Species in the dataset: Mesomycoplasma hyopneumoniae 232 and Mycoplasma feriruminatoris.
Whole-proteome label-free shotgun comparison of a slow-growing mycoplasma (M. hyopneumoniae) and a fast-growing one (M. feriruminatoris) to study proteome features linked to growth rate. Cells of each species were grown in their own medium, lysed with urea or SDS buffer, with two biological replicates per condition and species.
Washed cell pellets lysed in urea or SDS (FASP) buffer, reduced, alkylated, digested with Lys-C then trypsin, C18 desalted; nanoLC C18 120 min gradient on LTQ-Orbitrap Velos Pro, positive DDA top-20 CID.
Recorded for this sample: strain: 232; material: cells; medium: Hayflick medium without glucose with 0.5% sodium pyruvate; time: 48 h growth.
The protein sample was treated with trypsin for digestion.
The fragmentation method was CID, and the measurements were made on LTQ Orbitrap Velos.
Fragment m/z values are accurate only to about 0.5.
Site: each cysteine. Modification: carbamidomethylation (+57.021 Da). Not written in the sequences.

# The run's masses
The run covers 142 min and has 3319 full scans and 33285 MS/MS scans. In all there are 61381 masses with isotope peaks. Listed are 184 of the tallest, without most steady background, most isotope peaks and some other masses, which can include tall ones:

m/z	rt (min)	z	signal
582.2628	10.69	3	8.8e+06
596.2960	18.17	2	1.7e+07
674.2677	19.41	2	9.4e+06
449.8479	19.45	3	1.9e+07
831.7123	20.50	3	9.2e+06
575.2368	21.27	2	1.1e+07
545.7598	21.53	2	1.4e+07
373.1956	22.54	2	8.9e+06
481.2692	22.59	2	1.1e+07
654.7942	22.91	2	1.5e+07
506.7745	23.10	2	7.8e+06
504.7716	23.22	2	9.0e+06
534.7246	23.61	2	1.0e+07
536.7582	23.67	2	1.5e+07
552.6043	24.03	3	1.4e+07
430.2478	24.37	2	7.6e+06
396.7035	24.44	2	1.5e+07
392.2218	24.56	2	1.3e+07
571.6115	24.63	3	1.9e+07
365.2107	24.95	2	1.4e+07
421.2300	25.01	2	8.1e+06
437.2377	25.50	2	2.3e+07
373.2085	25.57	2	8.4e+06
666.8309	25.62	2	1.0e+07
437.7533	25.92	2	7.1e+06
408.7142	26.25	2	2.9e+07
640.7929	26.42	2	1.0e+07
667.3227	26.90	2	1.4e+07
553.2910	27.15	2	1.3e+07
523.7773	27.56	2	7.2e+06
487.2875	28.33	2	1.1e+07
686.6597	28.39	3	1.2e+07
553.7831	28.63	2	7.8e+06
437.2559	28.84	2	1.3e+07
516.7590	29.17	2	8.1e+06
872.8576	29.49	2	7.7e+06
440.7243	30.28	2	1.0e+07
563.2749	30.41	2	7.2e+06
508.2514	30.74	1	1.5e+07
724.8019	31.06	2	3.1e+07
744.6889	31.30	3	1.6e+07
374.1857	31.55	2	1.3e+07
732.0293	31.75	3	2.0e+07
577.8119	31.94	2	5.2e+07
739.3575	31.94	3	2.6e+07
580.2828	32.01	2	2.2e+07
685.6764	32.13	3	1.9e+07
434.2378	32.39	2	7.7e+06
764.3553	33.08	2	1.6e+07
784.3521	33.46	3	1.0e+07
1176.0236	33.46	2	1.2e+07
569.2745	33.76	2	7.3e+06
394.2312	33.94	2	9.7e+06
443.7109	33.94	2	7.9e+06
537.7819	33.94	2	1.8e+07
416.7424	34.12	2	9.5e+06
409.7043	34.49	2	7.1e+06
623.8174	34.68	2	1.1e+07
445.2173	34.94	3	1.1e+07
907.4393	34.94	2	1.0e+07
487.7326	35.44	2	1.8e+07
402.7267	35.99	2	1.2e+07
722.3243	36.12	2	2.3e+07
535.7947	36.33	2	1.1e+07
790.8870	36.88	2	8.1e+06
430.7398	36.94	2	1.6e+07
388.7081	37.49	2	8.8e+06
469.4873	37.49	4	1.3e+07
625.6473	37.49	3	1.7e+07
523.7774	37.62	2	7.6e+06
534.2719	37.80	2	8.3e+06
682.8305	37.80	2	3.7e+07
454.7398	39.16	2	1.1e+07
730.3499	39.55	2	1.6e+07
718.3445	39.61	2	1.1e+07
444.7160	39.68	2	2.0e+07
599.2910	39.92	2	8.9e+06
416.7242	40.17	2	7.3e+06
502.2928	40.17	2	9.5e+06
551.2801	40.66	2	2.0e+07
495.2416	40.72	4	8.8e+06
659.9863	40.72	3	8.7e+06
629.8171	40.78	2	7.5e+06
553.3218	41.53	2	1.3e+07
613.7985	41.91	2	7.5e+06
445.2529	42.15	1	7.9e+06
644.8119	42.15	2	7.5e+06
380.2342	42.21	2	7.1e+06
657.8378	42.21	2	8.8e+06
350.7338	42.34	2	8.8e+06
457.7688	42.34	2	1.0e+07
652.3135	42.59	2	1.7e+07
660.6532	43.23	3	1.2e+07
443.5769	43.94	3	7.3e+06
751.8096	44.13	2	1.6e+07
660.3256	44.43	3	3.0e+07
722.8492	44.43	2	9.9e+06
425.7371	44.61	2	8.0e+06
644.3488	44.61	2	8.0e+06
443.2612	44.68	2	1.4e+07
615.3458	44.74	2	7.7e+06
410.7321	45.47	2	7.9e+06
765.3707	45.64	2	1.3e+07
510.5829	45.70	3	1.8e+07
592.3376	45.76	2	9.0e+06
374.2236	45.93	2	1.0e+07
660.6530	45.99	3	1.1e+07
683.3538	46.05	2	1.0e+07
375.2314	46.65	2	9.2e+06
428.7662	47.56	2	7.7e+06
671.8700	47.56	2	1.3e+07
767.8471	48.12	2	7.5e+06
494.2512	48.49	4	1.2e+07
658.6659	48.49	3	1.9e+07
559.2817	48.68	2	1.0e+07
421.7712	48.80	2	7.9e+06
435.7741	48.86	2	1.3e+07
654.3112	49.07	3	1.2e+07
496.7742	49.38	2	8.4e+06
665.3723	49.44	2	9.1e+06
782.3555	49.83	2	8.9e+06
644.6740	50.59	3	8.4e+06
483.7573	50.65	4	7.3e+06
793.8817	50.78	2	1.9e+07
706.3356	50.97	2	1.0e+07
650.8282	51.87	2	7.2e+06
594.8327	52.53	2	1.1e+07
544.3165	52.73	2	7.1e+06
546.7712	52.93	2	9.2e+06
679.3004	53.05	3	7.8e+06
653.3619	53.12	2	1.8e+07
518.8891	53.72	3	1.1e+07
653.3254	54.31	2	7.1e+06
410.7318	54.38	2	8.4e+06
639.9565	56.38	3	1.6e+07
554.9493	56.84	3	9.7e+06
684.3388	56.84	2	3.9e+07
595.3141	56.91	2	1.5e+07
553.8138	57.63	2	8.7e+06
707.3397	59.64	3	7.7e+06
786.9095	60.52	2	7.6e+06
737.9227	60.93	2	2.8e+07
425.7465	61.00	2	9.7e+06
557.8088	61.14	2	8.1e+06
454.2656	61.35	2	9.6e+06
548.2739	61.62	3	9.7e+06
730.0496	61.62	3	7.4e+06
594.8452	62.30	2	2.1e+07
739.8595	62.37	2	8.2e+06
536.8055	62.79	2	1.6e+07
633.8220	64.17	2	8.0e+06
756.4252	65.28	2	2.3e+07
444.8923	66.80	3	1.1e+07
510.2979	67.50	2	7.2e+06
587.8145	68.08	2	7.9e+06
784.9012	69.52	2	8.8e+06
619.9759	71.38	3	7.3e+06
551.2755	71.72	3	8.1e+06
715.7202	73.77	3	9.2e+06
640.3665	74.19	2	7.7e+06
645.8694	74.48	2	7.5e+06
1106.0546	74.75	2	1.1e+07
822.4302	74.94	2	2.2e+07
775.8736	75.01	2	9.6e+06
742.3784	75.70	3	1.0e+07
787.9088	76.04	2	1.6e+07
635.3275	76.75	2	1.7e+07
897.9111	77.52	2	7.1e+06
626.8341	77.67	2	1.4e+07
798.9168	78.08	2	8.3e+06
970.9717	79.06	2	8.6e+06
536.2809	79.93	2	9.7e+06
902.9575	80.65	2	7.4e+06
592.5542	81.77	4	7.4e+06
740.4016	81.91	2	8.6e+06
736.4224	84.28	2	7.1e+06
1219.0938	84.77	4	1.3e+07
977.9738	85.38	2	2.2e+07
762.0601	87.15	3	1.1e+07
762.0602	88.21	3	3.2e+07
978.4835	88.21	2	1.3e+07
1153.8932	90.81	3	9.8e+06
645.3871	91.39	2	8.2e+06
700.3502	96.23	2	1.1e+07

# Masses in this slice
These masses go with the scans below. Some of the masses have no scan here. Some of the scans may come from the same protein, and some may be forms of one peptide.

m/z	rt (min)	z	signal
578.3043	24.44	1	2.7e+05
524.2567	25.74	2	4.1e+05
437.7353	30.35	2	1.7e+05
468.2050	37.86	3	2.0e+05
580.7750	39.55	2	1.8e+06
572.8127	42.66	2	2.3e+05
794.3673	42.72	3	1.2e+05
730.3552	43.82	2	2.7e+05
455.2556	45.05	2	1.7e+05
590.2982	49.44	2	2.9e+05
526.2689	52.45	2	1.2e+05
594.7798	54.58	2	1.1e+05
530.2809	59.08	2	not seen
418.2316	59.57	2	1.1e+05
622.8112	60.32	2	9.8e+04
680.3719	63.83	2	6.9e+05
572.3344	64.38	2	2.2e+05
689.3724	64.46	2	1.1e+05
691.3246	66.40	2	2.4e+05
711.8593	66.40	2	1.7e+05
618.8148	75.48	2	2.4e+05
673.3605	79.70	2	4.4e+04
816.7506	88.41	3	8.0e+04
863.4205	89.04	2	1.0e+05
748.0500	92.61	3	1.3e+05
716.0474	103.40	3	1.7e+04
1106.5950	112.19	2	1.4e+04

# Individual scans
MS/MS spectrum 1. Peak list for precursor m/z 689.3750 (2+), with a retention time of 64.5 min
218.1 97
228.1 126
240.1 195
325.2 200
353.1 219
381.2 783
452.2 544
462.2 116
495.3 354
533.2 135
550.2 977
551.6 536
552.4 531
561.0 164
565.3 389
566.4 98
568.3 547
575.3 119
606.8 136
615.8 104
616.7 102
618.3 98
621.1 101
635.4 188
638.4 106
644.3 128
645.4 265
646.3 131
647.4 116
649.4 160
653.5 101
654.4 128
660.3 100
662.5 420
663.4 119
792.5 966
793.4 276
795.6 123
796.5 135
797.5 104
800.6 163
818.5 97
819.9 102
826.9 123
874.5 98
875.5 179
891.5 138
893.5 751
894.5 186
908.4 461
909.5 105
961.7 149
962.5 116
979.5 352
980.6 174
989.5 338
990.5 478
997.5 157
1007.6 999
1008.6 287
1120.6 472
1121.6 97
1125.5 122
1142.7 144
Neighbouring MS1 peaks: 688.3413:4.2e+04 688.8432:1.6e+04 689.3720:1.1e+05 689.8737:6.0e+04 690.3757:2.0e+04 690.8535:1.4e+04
Fragment ions:
218.1: y2 +AK
381.2: y3 +Y
452.2: y4 +A
565.3: y5 +L
792.5: y7 +LN
893.5: y8 +T
1007.6: y9 +N
1120.6: y10 +I
561.0: y10++
997.5: b9
875.5: y8-H2O
990.5: y9-NH3
240.1: b2-H2O
353.1: b3-H2O
568.3: b5-H2O
908.4: b8-H2O
979.5: b9-H2O
566.4: y5 13C
793.4: y7 13C
894.5: y8 13C
980.6: b9-H2O 13C
1008.6: y9 13C
1121.6: y10 13C
Sequences that fit:
- EQINTLNLAYAK, probability 0.99
Source protein: Chromosome partition protein Smc (p115, Q5ZZM9, Mesomycoplasma hyopneumoniae)

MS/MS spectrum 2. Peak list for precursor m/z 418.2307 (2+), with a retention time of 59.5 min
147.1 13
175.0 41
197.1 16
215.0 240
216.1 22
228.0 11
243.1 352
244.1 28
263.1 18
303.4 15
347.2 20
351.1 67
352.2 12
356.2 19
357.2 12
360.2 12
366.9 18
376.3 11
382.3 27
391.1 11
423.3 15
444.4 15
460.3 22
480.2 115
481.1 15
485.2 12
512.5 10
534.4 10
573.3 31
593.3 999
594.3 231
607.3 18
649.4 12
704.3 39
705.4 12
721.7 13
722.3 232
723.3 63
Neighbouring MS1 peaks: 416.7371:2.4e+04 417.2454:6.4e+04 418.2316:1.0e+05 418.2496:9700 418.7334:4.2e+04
Fragment ions:
351.1: y3 +GFK
480.2: y4 +E
593.3: y5 +I
722.3: y6 +E
243.1: b2 +IE
704.3: y6-H2O
215.0: a2
352.2: y3 13C
481.1: y4 13C
594.3: y5 13C
705.4: y6-H2O 13C
723.3: y6 13C
Sequences that fit:
- IEIEGFK, probability 0.98
Source protein: Chromosome partition protein Smc (p115, Q5ZZM9, Mesomycoplasma hyopneumoniae)

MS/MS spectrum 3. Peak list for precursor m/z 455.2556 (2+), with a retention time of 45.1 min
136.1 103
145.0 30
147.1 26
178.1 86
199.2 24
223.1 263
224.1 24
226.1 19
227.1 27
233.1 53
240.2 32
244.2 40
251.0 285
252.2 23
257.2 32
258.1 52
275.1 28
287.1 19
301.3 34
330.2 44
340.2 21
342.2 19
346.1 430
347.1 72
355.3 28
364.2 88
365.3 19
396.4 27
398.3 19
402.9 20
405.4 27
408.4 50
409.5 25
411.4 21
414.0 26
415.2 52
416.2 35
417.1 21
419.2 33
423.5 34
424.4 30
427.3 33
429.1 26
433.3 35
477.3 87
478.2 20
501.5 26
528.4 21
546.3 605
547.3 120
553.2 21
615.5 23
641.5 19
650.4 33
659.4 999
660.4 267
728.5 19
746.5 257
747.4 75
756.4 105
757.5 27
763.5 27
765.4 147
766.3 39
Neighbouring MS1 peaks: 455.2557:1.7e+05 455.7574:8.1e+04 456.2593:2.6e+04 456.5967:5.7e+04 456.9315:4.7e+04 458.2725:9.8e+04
Fragment ions:
147.1: y1 +K
275.1: y2 +Q
433.3: y4 +SA
546.3: y5 +I
659.4: y6 +L
746.5: y7 +S
251.0: b2 +YS
364.2: b3 +L
477.3: b4 +I
763.5: b7 +SAQ
257.2: y2-H2O
258.1: y2-NH3
415.2: y4-H2O
528.4: y5-H2O
233.1: b2-H2O
223.1: a2
346.1: y3 or b3-H2O
365.3: b3 13C
478.2: b4 13C
547.3: y5 13C
660.4: y6 13C
747.4: y7 13C
Sequences that fit:
- YSLISAQK, probability 0.99
Source protein: Chromosome partition protein Smc (p115, Q5ZZM9, Mesomycoplasma hyopneumoniae)

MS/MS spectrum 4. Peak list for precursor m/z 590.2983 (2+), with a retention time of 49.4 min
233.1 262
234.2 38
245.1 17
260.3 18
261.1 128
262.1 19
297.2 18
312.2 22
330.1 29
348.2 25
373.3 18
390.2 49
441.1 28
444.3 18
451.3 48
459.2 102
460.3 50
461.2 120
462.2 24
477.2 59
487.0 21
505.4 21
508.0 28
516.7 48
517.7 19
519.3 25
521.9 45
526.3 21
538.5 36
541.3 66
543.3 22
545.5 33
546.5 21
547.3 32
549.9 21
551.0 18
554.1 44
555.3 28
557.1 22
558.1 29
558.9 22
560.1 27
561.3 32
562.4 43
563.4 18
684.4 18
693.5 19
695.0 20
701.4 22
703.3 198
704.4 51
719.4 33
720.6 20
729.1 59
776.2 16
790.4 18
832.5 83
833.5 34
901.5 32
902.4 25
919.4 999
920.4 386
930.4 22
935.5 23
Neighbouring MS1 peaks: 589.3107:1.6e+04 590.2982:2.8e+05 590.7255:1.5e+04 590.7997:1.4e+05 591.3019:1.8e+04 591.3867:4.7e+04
Fragment ions:
390.2: y3 +NEK
461.2: y4 +A
703.3: y6 +IE
832.5: y7 +E
919.4: y8 +S
261.1: b2 +FI
348.2: b3 +S
477.2: b4 +E
719.4: b6 +IE
790.4: b7 +A
330.1: b3-H2O
459.2: b4-H2O
701.4: b6-H2O
233.1: a2
462.2: y4 13C
704.4: y6 13C
720.6: b6 13C
833.5: y7 13C
920.4: y8 13C
Sequences that fit:
- FISEIEANEK, probability 0.99
Source protein: Chromosome partition protein Smc (p115, Q5ZZM9, Mesomycoplasma hyopneumoniae)

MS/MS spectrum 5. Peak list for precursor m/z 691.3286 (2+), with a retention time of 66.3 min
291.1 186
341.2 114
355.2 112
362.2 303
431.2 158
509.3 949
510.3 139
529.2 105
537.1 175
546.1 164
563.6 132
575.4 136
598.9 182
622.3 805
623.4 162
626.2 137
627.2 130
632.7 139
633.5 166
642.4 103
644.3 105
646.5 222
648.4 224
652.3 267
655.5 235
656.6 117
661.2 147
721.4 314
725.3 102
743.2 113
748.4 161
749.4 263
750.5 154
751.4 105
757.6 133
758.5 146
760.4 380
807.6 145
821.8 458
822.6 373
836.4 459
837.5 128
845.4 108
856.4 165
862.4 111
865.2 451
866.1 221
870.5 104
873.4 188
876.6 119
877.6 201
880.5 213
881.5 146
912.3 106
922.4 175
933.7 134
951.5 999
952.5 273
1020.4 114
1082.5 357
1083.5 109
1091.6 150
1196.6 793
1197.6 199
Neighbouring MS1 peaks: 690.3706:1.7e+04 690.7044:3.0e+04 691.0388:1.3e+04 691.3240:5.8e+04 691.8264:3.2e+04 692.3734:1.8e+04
Fragment ions:
291.1: y3 +GSK
362.2: y4 +A
509.3: y5 +F
622.3: y6 +I
721.4: y7 +V
836.4: y8 +D
951.5: y9 +D
1082.5: y10 +M
1196.6: y11 +N
598.9: y11++
431.2: b4
546.1: b5 +D
661.2: b6 +D
760.4: b7 +V
873.4: b8 +I
1020.4: b9 +F
1091.6: b10 +A
529.2: b5-NH3
644.3: b6-NH3
743.2: b7-NH3
856.4: b8-NH3
845.4: a8
510.3: y5 13C
623.4: y6 13C
837.5: y8 13C
952.5: y9 13C
1083.5: y10 13C
1197.6: y11 13C
Sequences that fit:
- GQNMDDVIFAGSK, probability 0.90
Source protein: Chromosome partition protein Smc (p115, Q5ZZM9, Mesomycoplasma hyopneumoniae)

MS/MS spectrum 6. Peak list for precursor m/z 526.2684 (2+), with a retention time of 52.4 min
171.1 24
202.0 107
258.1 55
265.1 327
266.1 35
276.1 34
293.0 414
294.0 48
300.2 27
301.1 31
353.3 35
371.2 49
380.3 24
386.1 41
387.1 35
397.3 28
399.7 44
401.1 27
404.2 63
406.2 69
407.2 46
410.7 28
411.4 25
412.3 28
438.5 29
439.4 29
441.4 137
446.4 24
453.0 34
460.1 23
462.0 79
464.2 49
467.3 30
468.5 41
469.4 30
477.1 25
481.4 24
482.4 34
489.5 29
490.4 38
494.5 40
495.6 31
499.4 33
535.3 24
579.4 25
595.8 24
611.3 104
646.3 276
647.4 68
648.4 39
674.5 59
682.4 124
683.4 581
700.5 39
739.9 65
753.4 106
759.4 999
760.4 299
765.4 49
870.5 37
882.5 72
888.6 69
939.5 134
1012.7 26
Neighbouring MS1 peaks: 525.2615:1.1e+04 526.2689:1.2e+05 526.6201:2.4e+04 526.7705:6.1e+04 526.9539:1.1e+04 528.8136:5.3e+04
Fragment ions:
404.2: y3 +QEK
646.3: y5 +EI
759.4: y6 +L
888.6: y7 +E
293.0: b2 +YE
406.2: b3 +L
535.3: b4 +E
258.1: y2-H2O
870.5: y7-H2O
265.1: a2
647.4: y5 13C
760.4: y6 13C
Sequences that fit:
- YELEIQEK, probability 0.99
Source protein: Chromosome partition protein Smc (p115, Q5ZZM9, Mesomycoplasma hyopneumoniae)

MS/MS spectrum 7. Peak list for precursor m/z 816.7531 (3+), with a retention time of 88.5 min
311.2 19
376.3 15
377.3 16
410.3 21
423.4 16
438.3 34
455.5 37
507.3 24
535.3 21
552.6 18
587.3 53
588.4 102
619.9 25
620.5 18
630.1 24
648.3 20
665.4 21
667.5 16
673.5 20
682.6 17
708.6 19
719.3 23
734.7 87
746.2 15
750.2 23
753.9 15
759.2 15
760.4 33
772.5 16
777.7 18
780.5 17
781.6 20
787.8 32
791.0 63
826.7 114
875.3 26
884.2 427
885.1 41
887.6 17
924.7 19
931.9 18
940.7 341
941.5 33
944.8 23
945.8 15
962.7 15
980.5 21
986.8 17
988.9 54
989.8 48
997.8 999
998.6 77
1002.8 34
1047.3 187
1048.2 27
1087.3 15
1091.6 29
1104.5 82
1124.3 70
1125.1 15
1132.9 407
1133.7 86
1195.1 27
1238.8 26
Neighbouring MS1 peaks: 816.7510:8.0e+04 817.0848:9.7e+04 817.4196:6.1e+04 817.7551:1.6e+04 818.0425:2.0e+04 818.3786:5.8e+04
Fragment ions:
760.4: y6
1091.6: y9 +ETT
1238.8: y10 +F
619.9: y10++
791.0: y13++ +IND
826.7: y14++ +A
884.2: y15++ +D
940.7: y16++ +L
997.8: y17++ +N
1047.3: y18++ +V
1104.5: y19++ +N
1132.9: y20++ +G
438.3: b5-NH3
734.7: y12++ or b14-H2O++
Sequences that fit:
- ALGNVNLDAINDFETTSQRLEK, probability 0.99
Source protein: Chromosome partition protein Smc (p115, Q5ZZM9, Mesomycoplasma hyopneumoniae)

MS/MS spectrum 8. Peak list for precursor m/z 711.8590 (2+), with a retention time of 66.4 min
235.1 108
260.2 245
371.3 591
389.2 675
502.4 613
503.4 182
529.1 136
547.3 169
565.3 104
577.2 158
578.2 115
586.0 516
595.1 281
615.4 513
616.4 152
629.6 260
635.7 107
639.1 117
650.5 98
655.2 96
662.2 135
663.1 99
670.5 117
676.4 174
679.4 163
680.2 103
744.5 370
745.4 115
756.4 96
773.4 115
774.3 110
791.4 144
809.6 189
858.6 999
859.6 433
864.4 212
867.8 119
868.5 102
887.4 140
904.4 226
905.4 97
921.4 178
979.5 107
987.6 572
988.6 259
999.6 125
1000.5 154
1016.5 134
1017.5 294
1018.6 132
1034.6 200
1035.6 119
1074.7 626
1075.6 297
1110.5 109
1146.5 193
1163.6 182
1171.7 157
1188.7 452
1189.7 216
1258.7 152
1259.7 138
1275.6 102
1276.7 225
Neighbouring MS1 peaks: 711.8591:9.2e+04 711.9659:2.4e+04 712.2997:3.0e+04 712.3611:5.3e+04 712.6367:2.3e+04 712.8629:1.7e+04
Fragment ions:
260.2: y2 +IK
389.2: y3 +E
502.4: y4 +I
615.4: y5 +L
744.5: y6 +E
858.6: y7 +N
987.6: y8 +E
1074.7: y9 +S
1188.7: y10 +N
595.1: y10++
1275.6: y11 +S
235.1: b2 +FS
565.3: b5 +NSE
679.4: b6 +N
921.4: b8 +EL
1034.6: b9 +I
1163.6: b10 +E
1276.7: b11 +I
371.3: y3-H2O
1171.7: y10-NH3
586.0: y10-H2O++
547.3: b5-H2O
662.2: b6-NH3
791.4: b7-NH3
904.4: b8-NH3
1016.5: b9-H2O
1017.5: b9-NH3
1146.5: b10-NH3
1258.7: b11-H2O or y11-NH3
503.4: y4 13C
616.4: y5 13C
745.4: y6 13C
859.6: y7 13C
905.4: b8-NH3 13C
988.6: y8 13C
1018.6: b9-NH3 13C
1035.6: b9 13C
1075.6: y9 13C
1189.7: y10 13C
Sequences that fit:
- FSNSENELIEIK, probability 0.99
Source protein: Chromosome partition protein Smc (p115, Q5ZZM9, Mesomycoplasma hyopneumoniae)

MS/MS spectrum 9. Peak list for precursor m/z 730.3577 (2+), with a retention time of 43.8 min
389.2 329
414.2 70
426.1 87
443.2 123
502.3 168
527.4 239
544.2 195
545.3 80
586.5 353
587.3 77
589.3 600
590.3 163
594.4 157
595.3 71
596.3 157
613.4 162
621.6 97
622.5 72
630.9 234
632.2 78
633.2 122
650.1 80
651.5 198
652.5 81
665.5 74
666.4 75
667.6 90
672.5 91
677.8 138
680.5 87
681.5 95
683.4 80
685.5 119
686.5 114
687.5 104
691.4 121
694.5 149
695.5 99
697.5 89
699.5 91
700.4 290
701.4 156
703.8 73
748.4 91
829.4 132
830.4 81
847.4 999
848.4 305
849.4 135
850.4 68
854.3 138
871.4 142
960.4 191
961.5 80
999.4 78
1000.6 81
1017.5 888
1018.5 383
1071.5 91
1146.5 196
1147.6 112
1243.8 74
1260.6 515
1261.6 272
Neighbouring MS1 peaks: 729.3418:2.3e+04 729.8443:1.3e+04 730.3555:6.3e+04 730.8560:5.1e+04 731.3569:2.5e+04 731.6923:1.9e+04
Fragment ions:
389.2: y3 +NQK
502.3: y4 +L
589.3: y5 +S
847.4: y7 +EE
960.4: y8 +L
1017.5: y9 +G
1146.5: y10 +E
1260.6: y11 +N
630.9: y11++
443.2: b4
613.4: b6 +GL
871.4: b8 +EE
1071.5: b10 +SL
700.4: y6-H2O
829.4: y7-H2O
999.4: y9-H2O
426.1: b4-NH3
596.3: b6-NH3
854.3: b8-NH3
590.3: y5 13C
848.4: y7 13C
961.5: y8 13C
1018.5: y9 13C
1147.6: y10 13C
1261.6: y11 13C
Sequences that fit:
- AQNEGLEESLNQK, probability 0.99
Source protein: Chromosome partition protein Smc (p115, Q5ZZM9, Mesomycoplasma hyopneumoniae)

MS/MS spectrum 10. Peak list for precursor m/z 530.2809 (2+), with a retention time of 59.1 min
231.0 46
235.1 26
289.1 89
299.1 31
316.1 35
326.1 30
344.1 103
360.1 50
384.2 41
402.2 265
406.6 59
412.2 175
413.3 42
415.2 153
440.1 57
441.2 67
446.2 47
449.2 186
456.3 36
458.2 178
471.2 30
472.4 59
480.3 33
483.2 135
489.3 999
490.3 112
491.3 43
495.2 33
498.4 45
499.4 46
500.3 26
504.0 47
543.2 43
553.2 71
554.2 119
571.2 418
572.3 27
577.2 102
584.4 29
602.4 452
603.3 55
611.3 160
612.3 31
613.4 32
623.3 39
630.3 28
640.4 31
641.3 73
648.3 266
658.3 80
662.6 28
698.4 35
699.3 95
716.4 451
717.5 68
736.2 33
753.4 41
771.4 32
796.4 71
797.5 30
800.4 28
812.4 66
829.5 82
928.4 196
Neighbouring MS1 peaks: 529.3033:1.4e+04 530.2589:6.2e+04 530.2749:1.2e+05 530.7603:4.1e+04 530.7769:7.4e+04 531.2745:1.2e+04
Fragment ions:
289.1: y2 +NR
402.2: y3 +L
489.3: y4 +S
602.4: y5 +L
716.4: y6 +N
829.5: y7 +L
415.2: y7++
231.0: b2 +DD
344.1: b3 +L
458.2: b4 +N
571.2: b5 +L
658.3: b6 +S
771.4: b7 +L
384.2: y3-H2O
471.2: y4-H2O
698.4: y6-H2O
699.3: y6-NH3
326.1: b3-H2O
440.1: b4-H2O
441.2: b4-NH3
553.2: b5-H2O
554.2: b5-NH3
641.3: b6-NH3
753.4: b7-H2O
316.1: a3
543.2: a5
630.3: a6
490.3: y4 13C
572.3: b5 13C
603.3: y5 13C
717.5: y6 13C
Sequences that fit:
- DDLNLSLNR, probability 0.90
Source protein: Chromosome partition protein Smc (p115, Q5ZZM9, Mesomycoplasma hyopneumoniae)

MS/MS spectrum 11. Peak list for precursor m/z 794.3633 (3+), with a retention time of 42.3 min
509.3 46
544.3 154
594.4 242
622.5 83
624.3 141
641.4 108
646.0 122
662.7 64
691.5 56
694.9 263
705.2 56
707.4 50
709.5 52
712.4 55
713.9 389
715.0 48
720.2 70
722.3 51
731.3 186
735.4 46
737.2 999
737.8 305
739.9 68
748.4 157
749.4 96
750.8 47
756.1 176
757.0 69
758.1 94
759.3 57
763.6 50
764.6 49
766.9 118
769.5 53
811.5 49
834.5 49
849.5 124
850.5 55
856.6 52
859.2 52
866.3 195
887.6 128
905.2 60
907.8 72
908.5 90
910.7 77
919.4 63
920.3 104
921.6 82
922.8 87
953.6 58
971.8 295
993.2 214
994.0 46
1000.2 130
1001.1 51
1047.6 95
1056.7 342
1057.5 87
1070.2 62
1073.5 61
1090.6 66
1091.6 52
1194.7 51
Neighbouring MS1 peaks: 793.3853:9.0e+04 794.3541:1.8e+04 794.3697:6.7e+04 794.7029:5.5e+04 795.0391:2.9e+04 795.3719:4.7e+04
Fragment ions: none made
Sequences that fit: not identified

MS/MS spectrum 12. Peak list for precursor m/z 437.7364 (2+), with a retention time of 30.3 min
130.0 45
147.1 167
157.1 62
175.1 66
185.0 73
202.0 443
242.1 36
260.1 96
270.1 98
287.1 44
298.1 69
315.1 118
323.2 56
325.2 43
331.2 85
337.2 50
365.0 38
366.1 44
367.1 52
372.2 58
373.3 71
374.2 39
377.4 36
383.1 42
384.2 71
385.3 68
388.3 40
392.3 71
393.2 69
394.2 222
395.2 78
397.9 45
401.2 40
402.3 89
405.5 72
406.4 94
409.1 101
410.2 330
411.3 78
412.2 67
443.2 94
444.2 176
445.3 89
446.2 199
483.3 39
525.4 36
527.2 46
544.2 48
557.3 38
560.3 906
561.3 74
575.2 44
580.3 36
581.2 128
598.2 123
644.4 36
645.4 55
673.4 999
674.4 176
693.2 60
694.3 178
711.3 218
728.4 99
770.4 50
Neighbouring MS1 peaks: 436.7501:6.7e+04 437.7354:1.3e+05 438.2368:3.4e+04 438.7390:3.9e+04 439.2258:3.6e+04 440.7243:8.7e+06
Fragment ions:
147.1: y1 +K
260.1: y2 +I
331.2: y3 +A
446.2: y4 +D
560.3: y5 +N
673.4: y6 +I
394.2: y7++ +N
202.0: b2 +SN
315.1: b3 +I
544.2: b5 +ND
728.4: b7 +AI
242.1: y2-H2O
770.4: y7-NH3
185.0: b2-NH3
298.1: b3-NH3
527.2: b5-NH3
598.2: b6-NH3
711.3: b7-NH3
287.1: a3
401.2: a4
561.3: y5 13C
674.4: y6 13C
Sequences that fit:
- SNINDAIK, probability 0.99
Source protein: Chromosome partition protein Smc (p115, Q5ZZM9, Mesomycoplasma hyopneumoniae)

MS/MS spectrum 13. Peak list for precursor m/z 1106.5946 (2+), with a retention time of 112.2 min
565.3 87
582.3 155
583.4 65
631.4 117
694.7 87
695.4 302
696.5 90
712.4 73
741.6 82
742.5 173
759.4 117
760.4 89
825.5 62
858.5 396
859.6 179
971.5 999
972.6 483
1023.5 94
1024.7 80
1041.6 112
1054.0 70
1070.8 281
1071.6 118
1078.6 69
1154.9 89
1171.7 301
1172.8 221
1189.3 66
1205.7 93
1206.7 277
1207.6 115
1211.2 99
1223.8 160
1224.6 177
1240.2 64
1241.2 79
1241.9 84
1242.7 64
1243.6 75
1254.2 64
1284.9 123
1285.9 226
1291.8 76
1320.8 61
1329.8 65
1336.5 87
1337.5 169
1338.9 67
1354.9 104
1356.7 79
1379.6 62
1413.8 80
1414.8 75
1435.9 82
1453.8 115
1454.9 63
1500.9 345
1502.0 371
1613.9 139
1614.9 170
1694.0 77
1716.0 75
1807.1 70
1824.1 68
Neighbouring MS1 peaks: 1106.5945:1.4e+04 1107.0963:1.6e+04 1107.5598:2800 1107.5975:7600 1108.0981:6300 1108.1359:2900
Fragment ions:
631.4: y5
759.4: y6 +Q
858.5: y7 +V
971.5: y8 +L
1070.8: y9 +V
1171.7: y10 +T
1284.9: y11 +L
1413.8: y12 +E
1500.9: y13 +S
1613.9: y14 +I
712.4: b6
1041.6: b9 +SEL
1354.9: b12 +TVL
1453.8: b13 +V
1824.1: b16 +QEL
582.3: b5-NH3
695.4: b6-NH3
1023.5: b9-H2O
1224.6: b11-NH3
1694.0: b15-NH3
1807.1: b16-NH3
583.4: b5-NH3 13C
696.5: b6-NH3 13C
859.6: y7 13C
972.6: y8 13C
1071.6: y9 13C
1172.8: y10 13C
1414.8: y12 13C
1454.9: b13 13C
1502.0: y13 13C
1614.9: y14 13C
Sequences that fit:
- QLDNQISELTVLVQELNQK, probability 0.99
Source protein: Chromosome partition protein Smc (p115, Q5ZZM9, Mesomycoplasma hyopneumoniae)

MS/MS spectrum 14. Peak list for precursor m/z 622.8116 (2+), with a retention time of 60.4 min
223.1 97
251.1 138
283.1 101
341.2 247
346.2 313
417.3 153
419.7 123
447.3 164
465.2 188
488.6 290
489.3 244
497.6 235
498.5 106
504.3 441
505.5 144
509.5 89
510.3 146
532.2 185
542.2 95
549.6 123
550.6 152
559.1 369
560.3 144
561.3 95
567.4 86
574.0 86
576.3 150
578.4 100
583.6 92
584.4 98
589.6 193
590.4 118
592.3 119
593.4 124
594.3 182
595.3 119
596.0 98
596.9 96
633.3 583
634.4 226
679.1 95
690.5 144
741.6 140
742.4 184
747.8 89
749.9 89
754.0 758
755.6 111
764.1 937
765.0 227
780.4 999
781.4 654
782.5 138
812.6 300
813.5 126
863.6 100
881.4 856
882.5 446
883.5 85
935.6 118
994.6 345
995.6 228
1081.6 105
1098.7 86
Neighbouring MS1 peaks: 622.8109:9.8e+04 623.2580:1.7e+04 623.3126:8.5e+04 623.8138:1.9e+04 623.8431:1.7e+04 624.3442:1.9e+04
Fragment ions:
346.2: y3 +AQK
417.3: y4 +A
504.3: y5 +S
633.3: y6 +E
780.4: y7 +F
881.4: y8 +T
994.6: y9 +L
1081.6: y10 +S
251.1: b2 +YS
465.2: b4 +LT
447.3: b4-H2O
594.3: b5-H2O
223.1: a2
584.4: a5
634.4: y6 13C
781.4: y7 13C
882.5: y8 13C
995.6: y9 13C
Sequences that fit:
- YSLTFESAAQK, probability 0.99
Source protein: Chromosome partition protein Smc (p115, Q5ZZM9, Mesomycoplasma hyopneumoniae)

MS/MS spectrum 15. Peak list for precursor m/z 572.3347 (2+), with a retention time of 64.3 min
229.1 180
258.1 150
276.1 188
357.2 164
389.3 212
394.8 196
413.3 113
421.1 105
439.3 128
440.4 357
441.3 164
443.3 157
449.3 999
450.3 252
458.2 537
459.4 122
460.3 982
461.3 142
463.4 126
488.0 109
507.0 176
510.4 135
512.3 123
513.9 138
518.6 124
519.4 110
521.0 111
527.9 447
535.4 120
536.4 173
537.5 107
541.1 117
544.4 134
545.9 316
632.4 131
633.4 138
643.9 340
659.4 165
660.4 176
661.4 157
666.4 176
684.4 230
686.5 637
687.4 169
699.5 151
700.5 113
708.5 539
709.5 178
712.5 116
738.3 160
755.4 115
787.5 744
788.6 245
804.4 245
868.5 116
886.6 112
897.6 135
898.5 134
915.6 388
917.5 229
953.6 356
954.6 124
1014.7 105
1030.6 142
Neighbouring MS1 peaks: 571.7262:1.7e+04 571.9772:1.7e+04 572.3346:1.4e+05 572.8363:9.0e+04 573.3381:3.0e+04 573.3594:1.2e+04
Fragment ions:
276.1: y2 +EK
389.3: y3 +I
460.3: y4 +A
686.5: y6 +LI
787.5: y7 +T
915.6: y8 +Q
1030.6: y9 +D
229.1: b2 +LD
357.2: b3 +Q
458.2: b4 +T
684.4: b6 +LI
755.4: b7 +A
868.5: b8 +I
443.3: y4-NH3
666.4: b6-H2O
459.4: b4 13C
461.3: y4 13C
687.4: y6 13C
788.6: y7 13C
Sequences that fit:
- LDQTLIAIEK, probability 0.99
Source protein: Chromosome partition protein Smc (p115, Q5ZZM9, Mesomycoplasma hyopneumoniae)

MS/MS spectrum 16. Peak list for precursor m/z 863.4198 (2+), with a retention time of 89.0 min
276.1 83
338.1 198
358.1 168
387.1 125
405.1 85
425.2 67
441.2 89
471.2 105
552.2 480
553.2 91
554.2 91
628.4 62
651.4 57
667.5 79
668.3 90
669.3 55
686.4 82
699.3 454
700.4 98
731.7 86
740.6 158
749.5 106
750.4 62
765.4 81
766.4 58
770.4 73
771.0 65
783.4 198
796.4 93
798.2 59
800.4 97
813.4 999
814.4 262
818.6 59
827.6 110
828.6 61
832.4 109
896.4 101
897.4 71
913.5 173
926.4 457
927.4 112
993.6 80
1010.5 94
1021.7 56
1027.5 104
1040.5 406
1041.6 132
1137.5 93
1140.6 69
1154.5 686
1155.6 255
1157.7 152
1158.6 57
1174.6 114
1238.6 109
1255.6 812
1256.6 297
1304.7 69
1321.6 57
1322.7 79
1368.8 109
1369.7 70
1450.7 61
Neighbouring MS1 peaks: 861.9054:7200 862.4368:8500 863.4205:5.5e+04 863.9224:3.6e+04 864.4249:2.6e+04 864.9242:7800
Fragment ions:
276.1: y2 +EK
405.1: y3 +E
552.2: y4 +F
699.3: y5 +F
813.4: y6 +N
926.4: y7 +L
1040.5: y8 +N
1154.5: y9 +N
1255.6: y10 +T
628.4: y10++
1368.8: y11 +L
749.5: y12++ +E
358.1: b3 +IDE
471.2: b4 +L
686.4: b6 +TN
800.4: b7 +N
913.5: b8 +L
1027.5: b9 +N
1174.6: b10 +F
1321.6: b11 +F
1450.7: b12 +E
387.1: y3-H2O
796.4: y6-NH3
1137.5: y9-NH3
1238.6: y10-NH3
740.6: y12-H2O++
668.3: b6-H2O
783.4: b7-NH3
896.4: b8-NH3
1010.5: b9-NH3
1304.7: b11-NH3
553.2: y4 13C
700.4: y5 13C
814.4: y6 13C
897.4: b8-NH3 13C
927.4: y7 13C
1041.6: y8 13C
1155.6: y9 13C
1256.6: y10 13C
1369.7: y11 13C
Sequences that fit:
- IDELTNNLNFFEEK, probability 0.99
Source protein: Chromosome partition protein Smc (p115, Q5ZZM9, Mesomycoplasma hyopneumoniae)

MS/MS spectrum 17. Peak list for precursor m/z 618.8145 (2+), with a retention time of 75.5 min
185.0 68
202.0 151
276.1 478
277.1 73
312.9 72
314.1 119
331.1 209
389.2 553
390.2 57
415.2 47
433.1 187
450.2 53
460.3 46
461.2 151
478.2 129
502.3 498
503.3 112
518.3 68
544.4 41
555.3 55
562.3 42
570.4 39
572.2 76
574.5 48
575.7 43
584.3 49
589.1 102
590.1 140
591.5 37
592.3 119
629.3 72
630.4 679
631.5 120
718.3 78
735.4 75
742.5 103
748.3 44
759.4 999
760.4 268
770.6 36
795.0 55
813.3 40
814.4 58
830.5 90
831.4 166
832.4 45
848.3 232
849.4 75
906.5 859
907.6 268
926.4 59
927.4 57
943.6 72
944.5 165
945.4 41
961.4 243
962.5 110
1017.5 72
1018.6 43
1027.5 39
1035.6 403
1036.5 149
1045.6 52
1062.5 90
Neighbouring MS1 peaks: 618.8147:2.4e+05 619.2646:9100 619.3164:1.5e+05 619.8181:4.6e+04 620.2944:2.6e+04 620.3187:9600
Fragment ions:
276.1: y2 +TR
389.2: y3 +I
502.3: y4 +L
630.4: y5 +Q
759.4: y6 +E
906.5: y7 +F
1035.6: y8 +E
518.3: y8++
202.0: b2 +SN
331.1: b3 +E
478.2: b4 +F
735.4: b6 +EQ
848.3: b7 +L
961.4: b8 +I
1062.5: b9 +T
1017.5: y8-H2O
185.0: b2-NH3
314.1: b3-NH3
460.3: b4-H2O
461.2: b4-NH3
590.1: b5-NH3
718.3: b6-NH3
831.4: b7-NH3
1045.6: b9-NH3
450.2: a4
390.2: y3 13C
503.3: y4 13C
631.5: y5 13C
760.4: y6 13C
832.4: b7-NH3 13C
849.4: b7 13C
907.6: y7 13C
962.5: b8 13C
1036.5: y8 13C
Sequences that fit:
- SNEFEQLITR, probability 0.99
Source protein: Chromosome partition protein Smc (p115, Q5ZZM9, Mesomycoplasma hyopneumoniae)

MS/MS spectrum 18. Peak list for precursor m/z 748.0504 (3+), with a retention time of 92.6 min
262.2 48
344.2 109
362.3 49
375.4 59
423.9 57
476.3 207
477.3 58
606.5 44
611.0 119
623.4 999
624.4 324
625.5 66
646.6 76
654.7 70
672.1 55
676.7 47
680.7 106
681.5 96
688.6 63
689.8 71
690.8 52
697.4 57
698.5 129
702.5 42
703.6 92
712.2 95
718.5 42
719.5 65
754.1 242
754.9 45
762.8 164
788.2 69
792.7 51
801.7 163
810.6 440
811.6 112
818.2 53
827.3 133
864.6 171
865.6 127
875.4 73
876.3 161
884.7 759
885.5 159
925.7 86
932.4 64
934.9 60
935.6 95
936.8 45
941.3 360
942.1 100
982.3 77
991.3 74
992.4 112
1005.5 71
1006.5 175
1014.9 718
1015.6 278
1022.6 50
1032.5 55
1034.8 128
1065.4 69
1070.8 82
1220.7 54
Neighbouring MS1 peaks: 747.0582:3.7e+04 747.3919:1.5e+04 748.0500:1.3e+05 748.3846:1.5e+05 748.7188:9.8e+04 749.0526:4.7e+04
Fragment ions:
262.2: y2 +SR
375.4: y3 +I
476.3: y4 +T
623.4: y5 +F
864.6: y7 +QI
935.6: y8 +A
1022.6: y9 +S
712.2: y12++ +RED
762.8: y13++ +T
827.3: y14++ +E
884.7: y15++ +D
941.3: y16++ +L
1014.9: y17++ +F
1065.4: y18++ +T
362.3: b3 +LTF
1220.7: b10
611.0: b10++
689.8: b12++ +SA
754.1: b13++ +Q
810.6: b14++ +I
1034.8: b18++
718.5: y6-H2O
344.2: b3-H2O
801.7: b14-H2O++
925.7: b16-H2O++
477.3: y4 13C
624.4: y5 13C
936.8: y8 13C
Sequences that fit:
- LTFLDETREDSAQIFTISR, probability 0.99
Source protein: Chromosome partition protein Smc (p115, Q5ZZM9, Mesomycoplasma hyopneumoniae)

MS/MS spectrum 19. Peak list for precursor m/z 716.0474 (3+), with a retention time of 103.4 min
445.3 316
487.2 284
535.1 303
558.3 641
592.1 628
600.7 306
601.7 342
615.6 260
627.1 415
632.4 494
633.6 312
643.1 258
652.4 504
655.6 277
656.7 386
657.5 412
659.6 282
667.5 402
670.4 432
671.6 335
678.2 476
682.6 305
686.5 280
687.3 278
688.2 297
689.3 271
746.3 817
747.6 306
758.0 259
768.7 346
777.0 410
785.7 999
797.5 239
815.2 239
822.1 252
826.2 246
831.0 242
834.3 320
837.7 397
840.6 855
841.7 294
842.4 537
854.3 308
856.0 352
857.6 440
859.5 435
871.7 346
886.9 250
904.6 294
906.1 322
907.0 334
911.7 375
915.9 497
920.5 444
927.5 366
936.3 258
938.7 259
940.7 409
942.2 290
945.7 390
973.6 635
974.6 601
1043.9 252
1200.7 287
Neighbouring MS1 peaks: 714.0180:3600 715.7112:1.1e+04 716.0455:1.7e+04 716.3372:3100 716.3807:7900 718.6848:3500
Fragment ions:
632.4: y5
746.3: y6 +N
859.5: y7 +L
973.6: y8 +N
487.2: y8++
1200.7: y10 +NI
600.7: y10++
657.5: y11++ +I
785.7: y13++ +QQ
815.2: b14++
871.7: b15++ +L
936.3: b16++ +E
445.3: b4-H2O
686.5: b6-H2O
Sequences that fit:
- ESVFLQQININLNDLEQK picked at isotope +1, probability 0.95
Source protein: Chromosome partition protein Smc (p115, Q5ZZM9, Mesomycoplasma hyopneumoniae)

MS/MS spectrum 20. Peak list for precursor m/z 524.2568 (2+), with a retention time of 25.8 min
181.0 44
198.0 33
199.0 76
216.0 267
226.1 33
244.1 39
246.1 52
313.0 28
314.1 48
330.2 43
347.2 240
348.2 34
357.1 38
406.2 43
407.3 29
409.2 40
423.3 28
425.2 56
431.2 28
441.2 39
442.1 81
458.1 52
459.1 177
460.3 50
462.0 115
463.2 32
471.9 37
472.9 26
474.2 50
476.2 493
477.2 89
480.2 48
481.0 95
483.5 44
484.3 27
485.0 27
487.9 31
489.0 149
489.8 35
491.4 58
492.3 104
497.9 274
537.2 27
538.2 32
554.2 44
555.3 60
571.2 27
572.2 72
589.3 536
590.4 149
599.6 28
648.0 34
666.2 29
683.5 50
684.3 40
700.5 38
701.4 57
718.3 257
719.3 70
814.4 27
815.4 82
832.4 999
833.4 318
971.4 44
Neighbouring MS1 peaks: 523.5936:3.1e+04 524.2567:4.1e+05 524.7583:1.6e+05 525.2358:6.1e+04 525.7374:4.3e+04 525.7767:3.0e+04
Fragment ions:
246.1: y2 +AR
347.2: y3 +T
476.2: y4 +E
589.3: y5 +L
718.3: y6 +E
832.4: y7 +N
481.0: y8++ +Q
216.0: b2 +SQ
459.1: b4 +NE
571.2: y5-H2O
814.4: y7-H2O
815.4: y7-NH3
198.0: b2-H2O
199.0: b2-NH3
441.2: b4-H2O
442.1: b4-NH3
554.2: b5-H2O
555.3: b5-NH3
460.3: b4 13C
477.2: y4 13C
590.4: y5 13C
719.3: y6 13C
833.4: y7 13C
Sequences that fit:
- SQNELETAR, probability 0.99
Source protein: Chromosome partition protein Smc (p115, Q5ZZM9, Mesomycoplasma hyopneumoniae)

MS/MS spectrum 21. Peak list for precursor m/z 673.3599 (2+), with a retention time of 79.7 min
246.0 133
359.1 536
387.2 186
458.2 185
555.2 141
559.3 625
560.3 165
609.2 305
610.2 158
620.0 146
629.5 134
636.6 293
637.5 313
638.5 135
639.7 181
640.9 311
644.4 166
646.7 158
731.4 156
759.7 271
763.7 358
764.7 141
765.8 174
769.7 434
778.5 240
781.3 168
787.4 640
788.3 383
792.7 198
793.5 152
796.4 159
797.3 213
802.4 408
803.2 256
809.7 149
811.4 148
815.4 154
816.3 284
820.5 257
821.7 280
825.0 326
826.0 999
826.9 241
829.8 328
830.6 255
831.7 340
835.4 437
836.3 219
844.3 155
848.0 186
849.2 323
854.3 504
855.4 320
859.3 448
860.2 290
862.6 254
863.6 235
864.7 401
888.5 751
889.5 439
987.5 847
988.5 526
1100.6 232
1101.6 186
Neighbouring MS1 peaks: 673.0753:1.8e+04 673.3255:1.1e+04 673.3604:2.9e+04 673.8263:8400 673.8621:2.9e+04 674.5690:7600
Fragment ions:
387.2: y3 +VIR
787.4: y7
888.5: y8 +T
987.5: y9 +V
1100.6: y10 +I
246.0: b2 +NM
359.1: b3 +I
458.2: b4 +V
844.3: b8
559.3: y5 or b5
788.3: y7 13C
889.5: y8 13C
988.5: y9 13C
1101.6: y10 13C
Sequences that fit:
- NMIVTLDGDVIR, probability 0.99
Source protein: Chromosome partition protein Smc (p115, Q5ZZM9, Mesomycoplasma hyopneumoniae)

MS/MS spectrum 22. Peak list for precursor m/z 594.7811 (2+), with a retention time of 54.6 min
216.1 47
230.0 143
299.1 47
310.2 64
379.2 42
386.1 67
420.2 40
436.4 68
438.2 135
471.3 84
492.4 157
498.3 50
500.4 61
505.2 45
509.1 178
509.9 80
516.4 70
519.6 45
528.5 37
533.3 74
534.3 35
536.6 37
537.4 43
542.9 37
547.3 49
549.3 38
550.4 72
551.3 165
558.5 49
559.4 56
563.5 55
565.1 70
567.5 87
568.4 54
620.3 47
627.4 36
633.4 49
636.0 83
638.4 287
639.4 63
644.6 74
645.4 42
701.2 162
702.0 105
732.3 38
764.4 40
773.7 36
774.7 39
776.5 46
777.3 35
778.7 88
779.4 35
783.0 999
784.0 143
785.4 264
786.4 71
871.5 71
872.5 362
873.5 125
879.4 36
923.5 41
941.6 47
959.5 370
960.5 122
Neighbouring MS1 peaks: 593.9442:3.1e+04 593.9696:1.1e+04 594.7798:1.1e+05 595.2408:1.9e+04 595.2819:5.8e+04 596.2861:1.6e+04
Fragment ions:
310.2: y2 +YK
438.2: y3 +Q
551.3: y4 +I
638.4: y5 +S
785.4: y6 +F
872.5: y7 +S
959.5: y8 +S
230.0: b2 +ND
879.4: b8
420.2: y3-H2O
941.6: y8-H2O
471.3: y8-H2O++
299.1: b3-H2O
386.1: b4-H2O
639.4: y5 13C
786.4: y6 13C
873.5: y7 13C
960.5: y8 13C
Sequences that fit:
- NDSSFSIQYK, probability 0.99
Source protein: Chromosome partition protein Smc (p115, Q5ZZM9, Mesomycoplasma hyopneumoniae)

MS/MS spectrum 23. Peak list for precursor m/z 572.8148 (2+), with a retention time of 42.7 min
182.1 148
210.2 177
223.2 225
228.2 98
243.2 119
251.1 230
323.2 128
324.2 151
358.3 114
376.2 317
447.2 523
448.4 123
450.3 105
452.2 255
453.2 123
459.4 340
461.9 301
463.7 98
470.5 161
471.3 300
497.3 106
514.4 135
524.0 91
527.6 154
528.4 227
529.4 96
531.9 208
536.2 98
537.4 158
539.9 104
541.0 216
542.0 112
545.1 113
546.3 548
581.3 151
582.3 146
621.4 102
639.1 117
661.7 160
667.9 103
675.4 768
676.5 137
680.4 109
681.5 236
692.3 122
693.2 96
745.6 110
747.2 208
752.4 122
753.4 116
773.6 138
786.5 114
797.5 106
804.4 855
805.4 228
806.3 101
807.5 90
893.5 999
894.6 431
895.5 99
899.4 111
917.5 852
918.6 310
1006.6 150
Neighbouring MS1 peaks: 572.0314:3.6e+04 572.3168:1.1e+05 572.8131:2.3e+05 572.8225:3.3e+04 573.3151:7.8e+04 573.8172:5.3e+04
Fragment ions:
376.2: y4
447.2: y5 +A
546.3: y6 +V
675.4: y7 +E
804.4: y8 +E
917.5: y9 +I
459.4: y9++
228.2: b2 +QV
358.3: y4-H2O
210.2: b2-H2O
323.2: b3-H2O
324.2: b3-NH3
452.2: b4-H2O
581.3: b5-H2O
680.4: b6-H2O
752.4: b7-NH3
448.4: y5 13C
676.5: y7 13C
805.4: y8 13C
918.6: y9 13C
Sequences that fit:
- QVIEEVAGTAK, probability 0.99
Source protein: Chromosome partition protein Smc (p115, Q5ZZM9, Mesomycoplasma hyopneumoniae)

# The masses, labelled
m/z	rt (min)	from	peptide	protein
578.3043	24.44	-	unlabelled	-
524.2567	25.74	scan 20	SQNELETAR	p115
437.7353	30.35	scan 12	SNINDAIK	p115
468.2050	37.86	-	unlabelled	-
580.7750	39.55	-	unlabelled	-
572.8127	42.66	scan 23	QVIEEVAGTAK	p115
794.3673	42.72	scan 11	unlabelled	-
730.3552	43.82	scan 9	AQNEGLEESLNQK	p115
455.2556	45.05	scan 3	YSLISAQK	p115
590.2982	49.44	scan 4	FISEIEANEK	p115
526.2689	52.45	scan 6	YELEIQEK	p115
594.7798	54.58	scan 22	NDSSFSIQYK	p115
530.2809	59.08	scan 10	DDLNLSLNR	p115
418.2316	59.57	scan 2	IEIEGFK	p115
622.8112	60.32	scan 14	YSLTFESAAQK	p115
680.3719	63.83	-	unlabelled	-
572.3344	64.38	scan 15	LDQTLIAIEK	p115
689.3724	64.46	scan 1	EQINTLNLAYAK	p115
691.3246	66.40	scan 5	GQNMDDVIFAGSK	p115
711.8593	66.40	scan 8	FSNSENELIEIK	p115
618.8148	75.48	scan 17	SNEFEQLITR	p115
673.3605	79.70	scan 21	NMIVTLDGDVIR	p115
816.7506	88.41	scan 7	ALGNVNLDAINDFETTSQRLEK	p115
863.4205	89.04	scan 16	IDELTNNLNFFEEK	p115
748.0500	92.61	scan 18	LTFLDETREDSAQIFTISR	p115
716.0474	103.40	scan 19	ESVFLQQININLNDLEQK picked at isotope +1	p115
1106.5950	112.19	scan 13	QLDNQISELTVLVQELNQK	p115

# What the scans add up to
- Scans 1, 2, 3, 4, 5, 6, 7, 8, 9, 10, 12, 13, 14, 15, 16, 17, 18, 19, 20, 21, 22 and 23: 22 peptides of Chromosome partition protein Smc (p115, Q5ZZM9, Mesomycoplasma hyopneumoniae). These scans cover residues 6-12, 38-45, 58-70, 82-100, 158-168, 180-189, 257-266, 294-305, 333-340, 543-554, 567-590, 598-659, 687-705, 738-756, 771-792 and 796-804 of its 979 residues.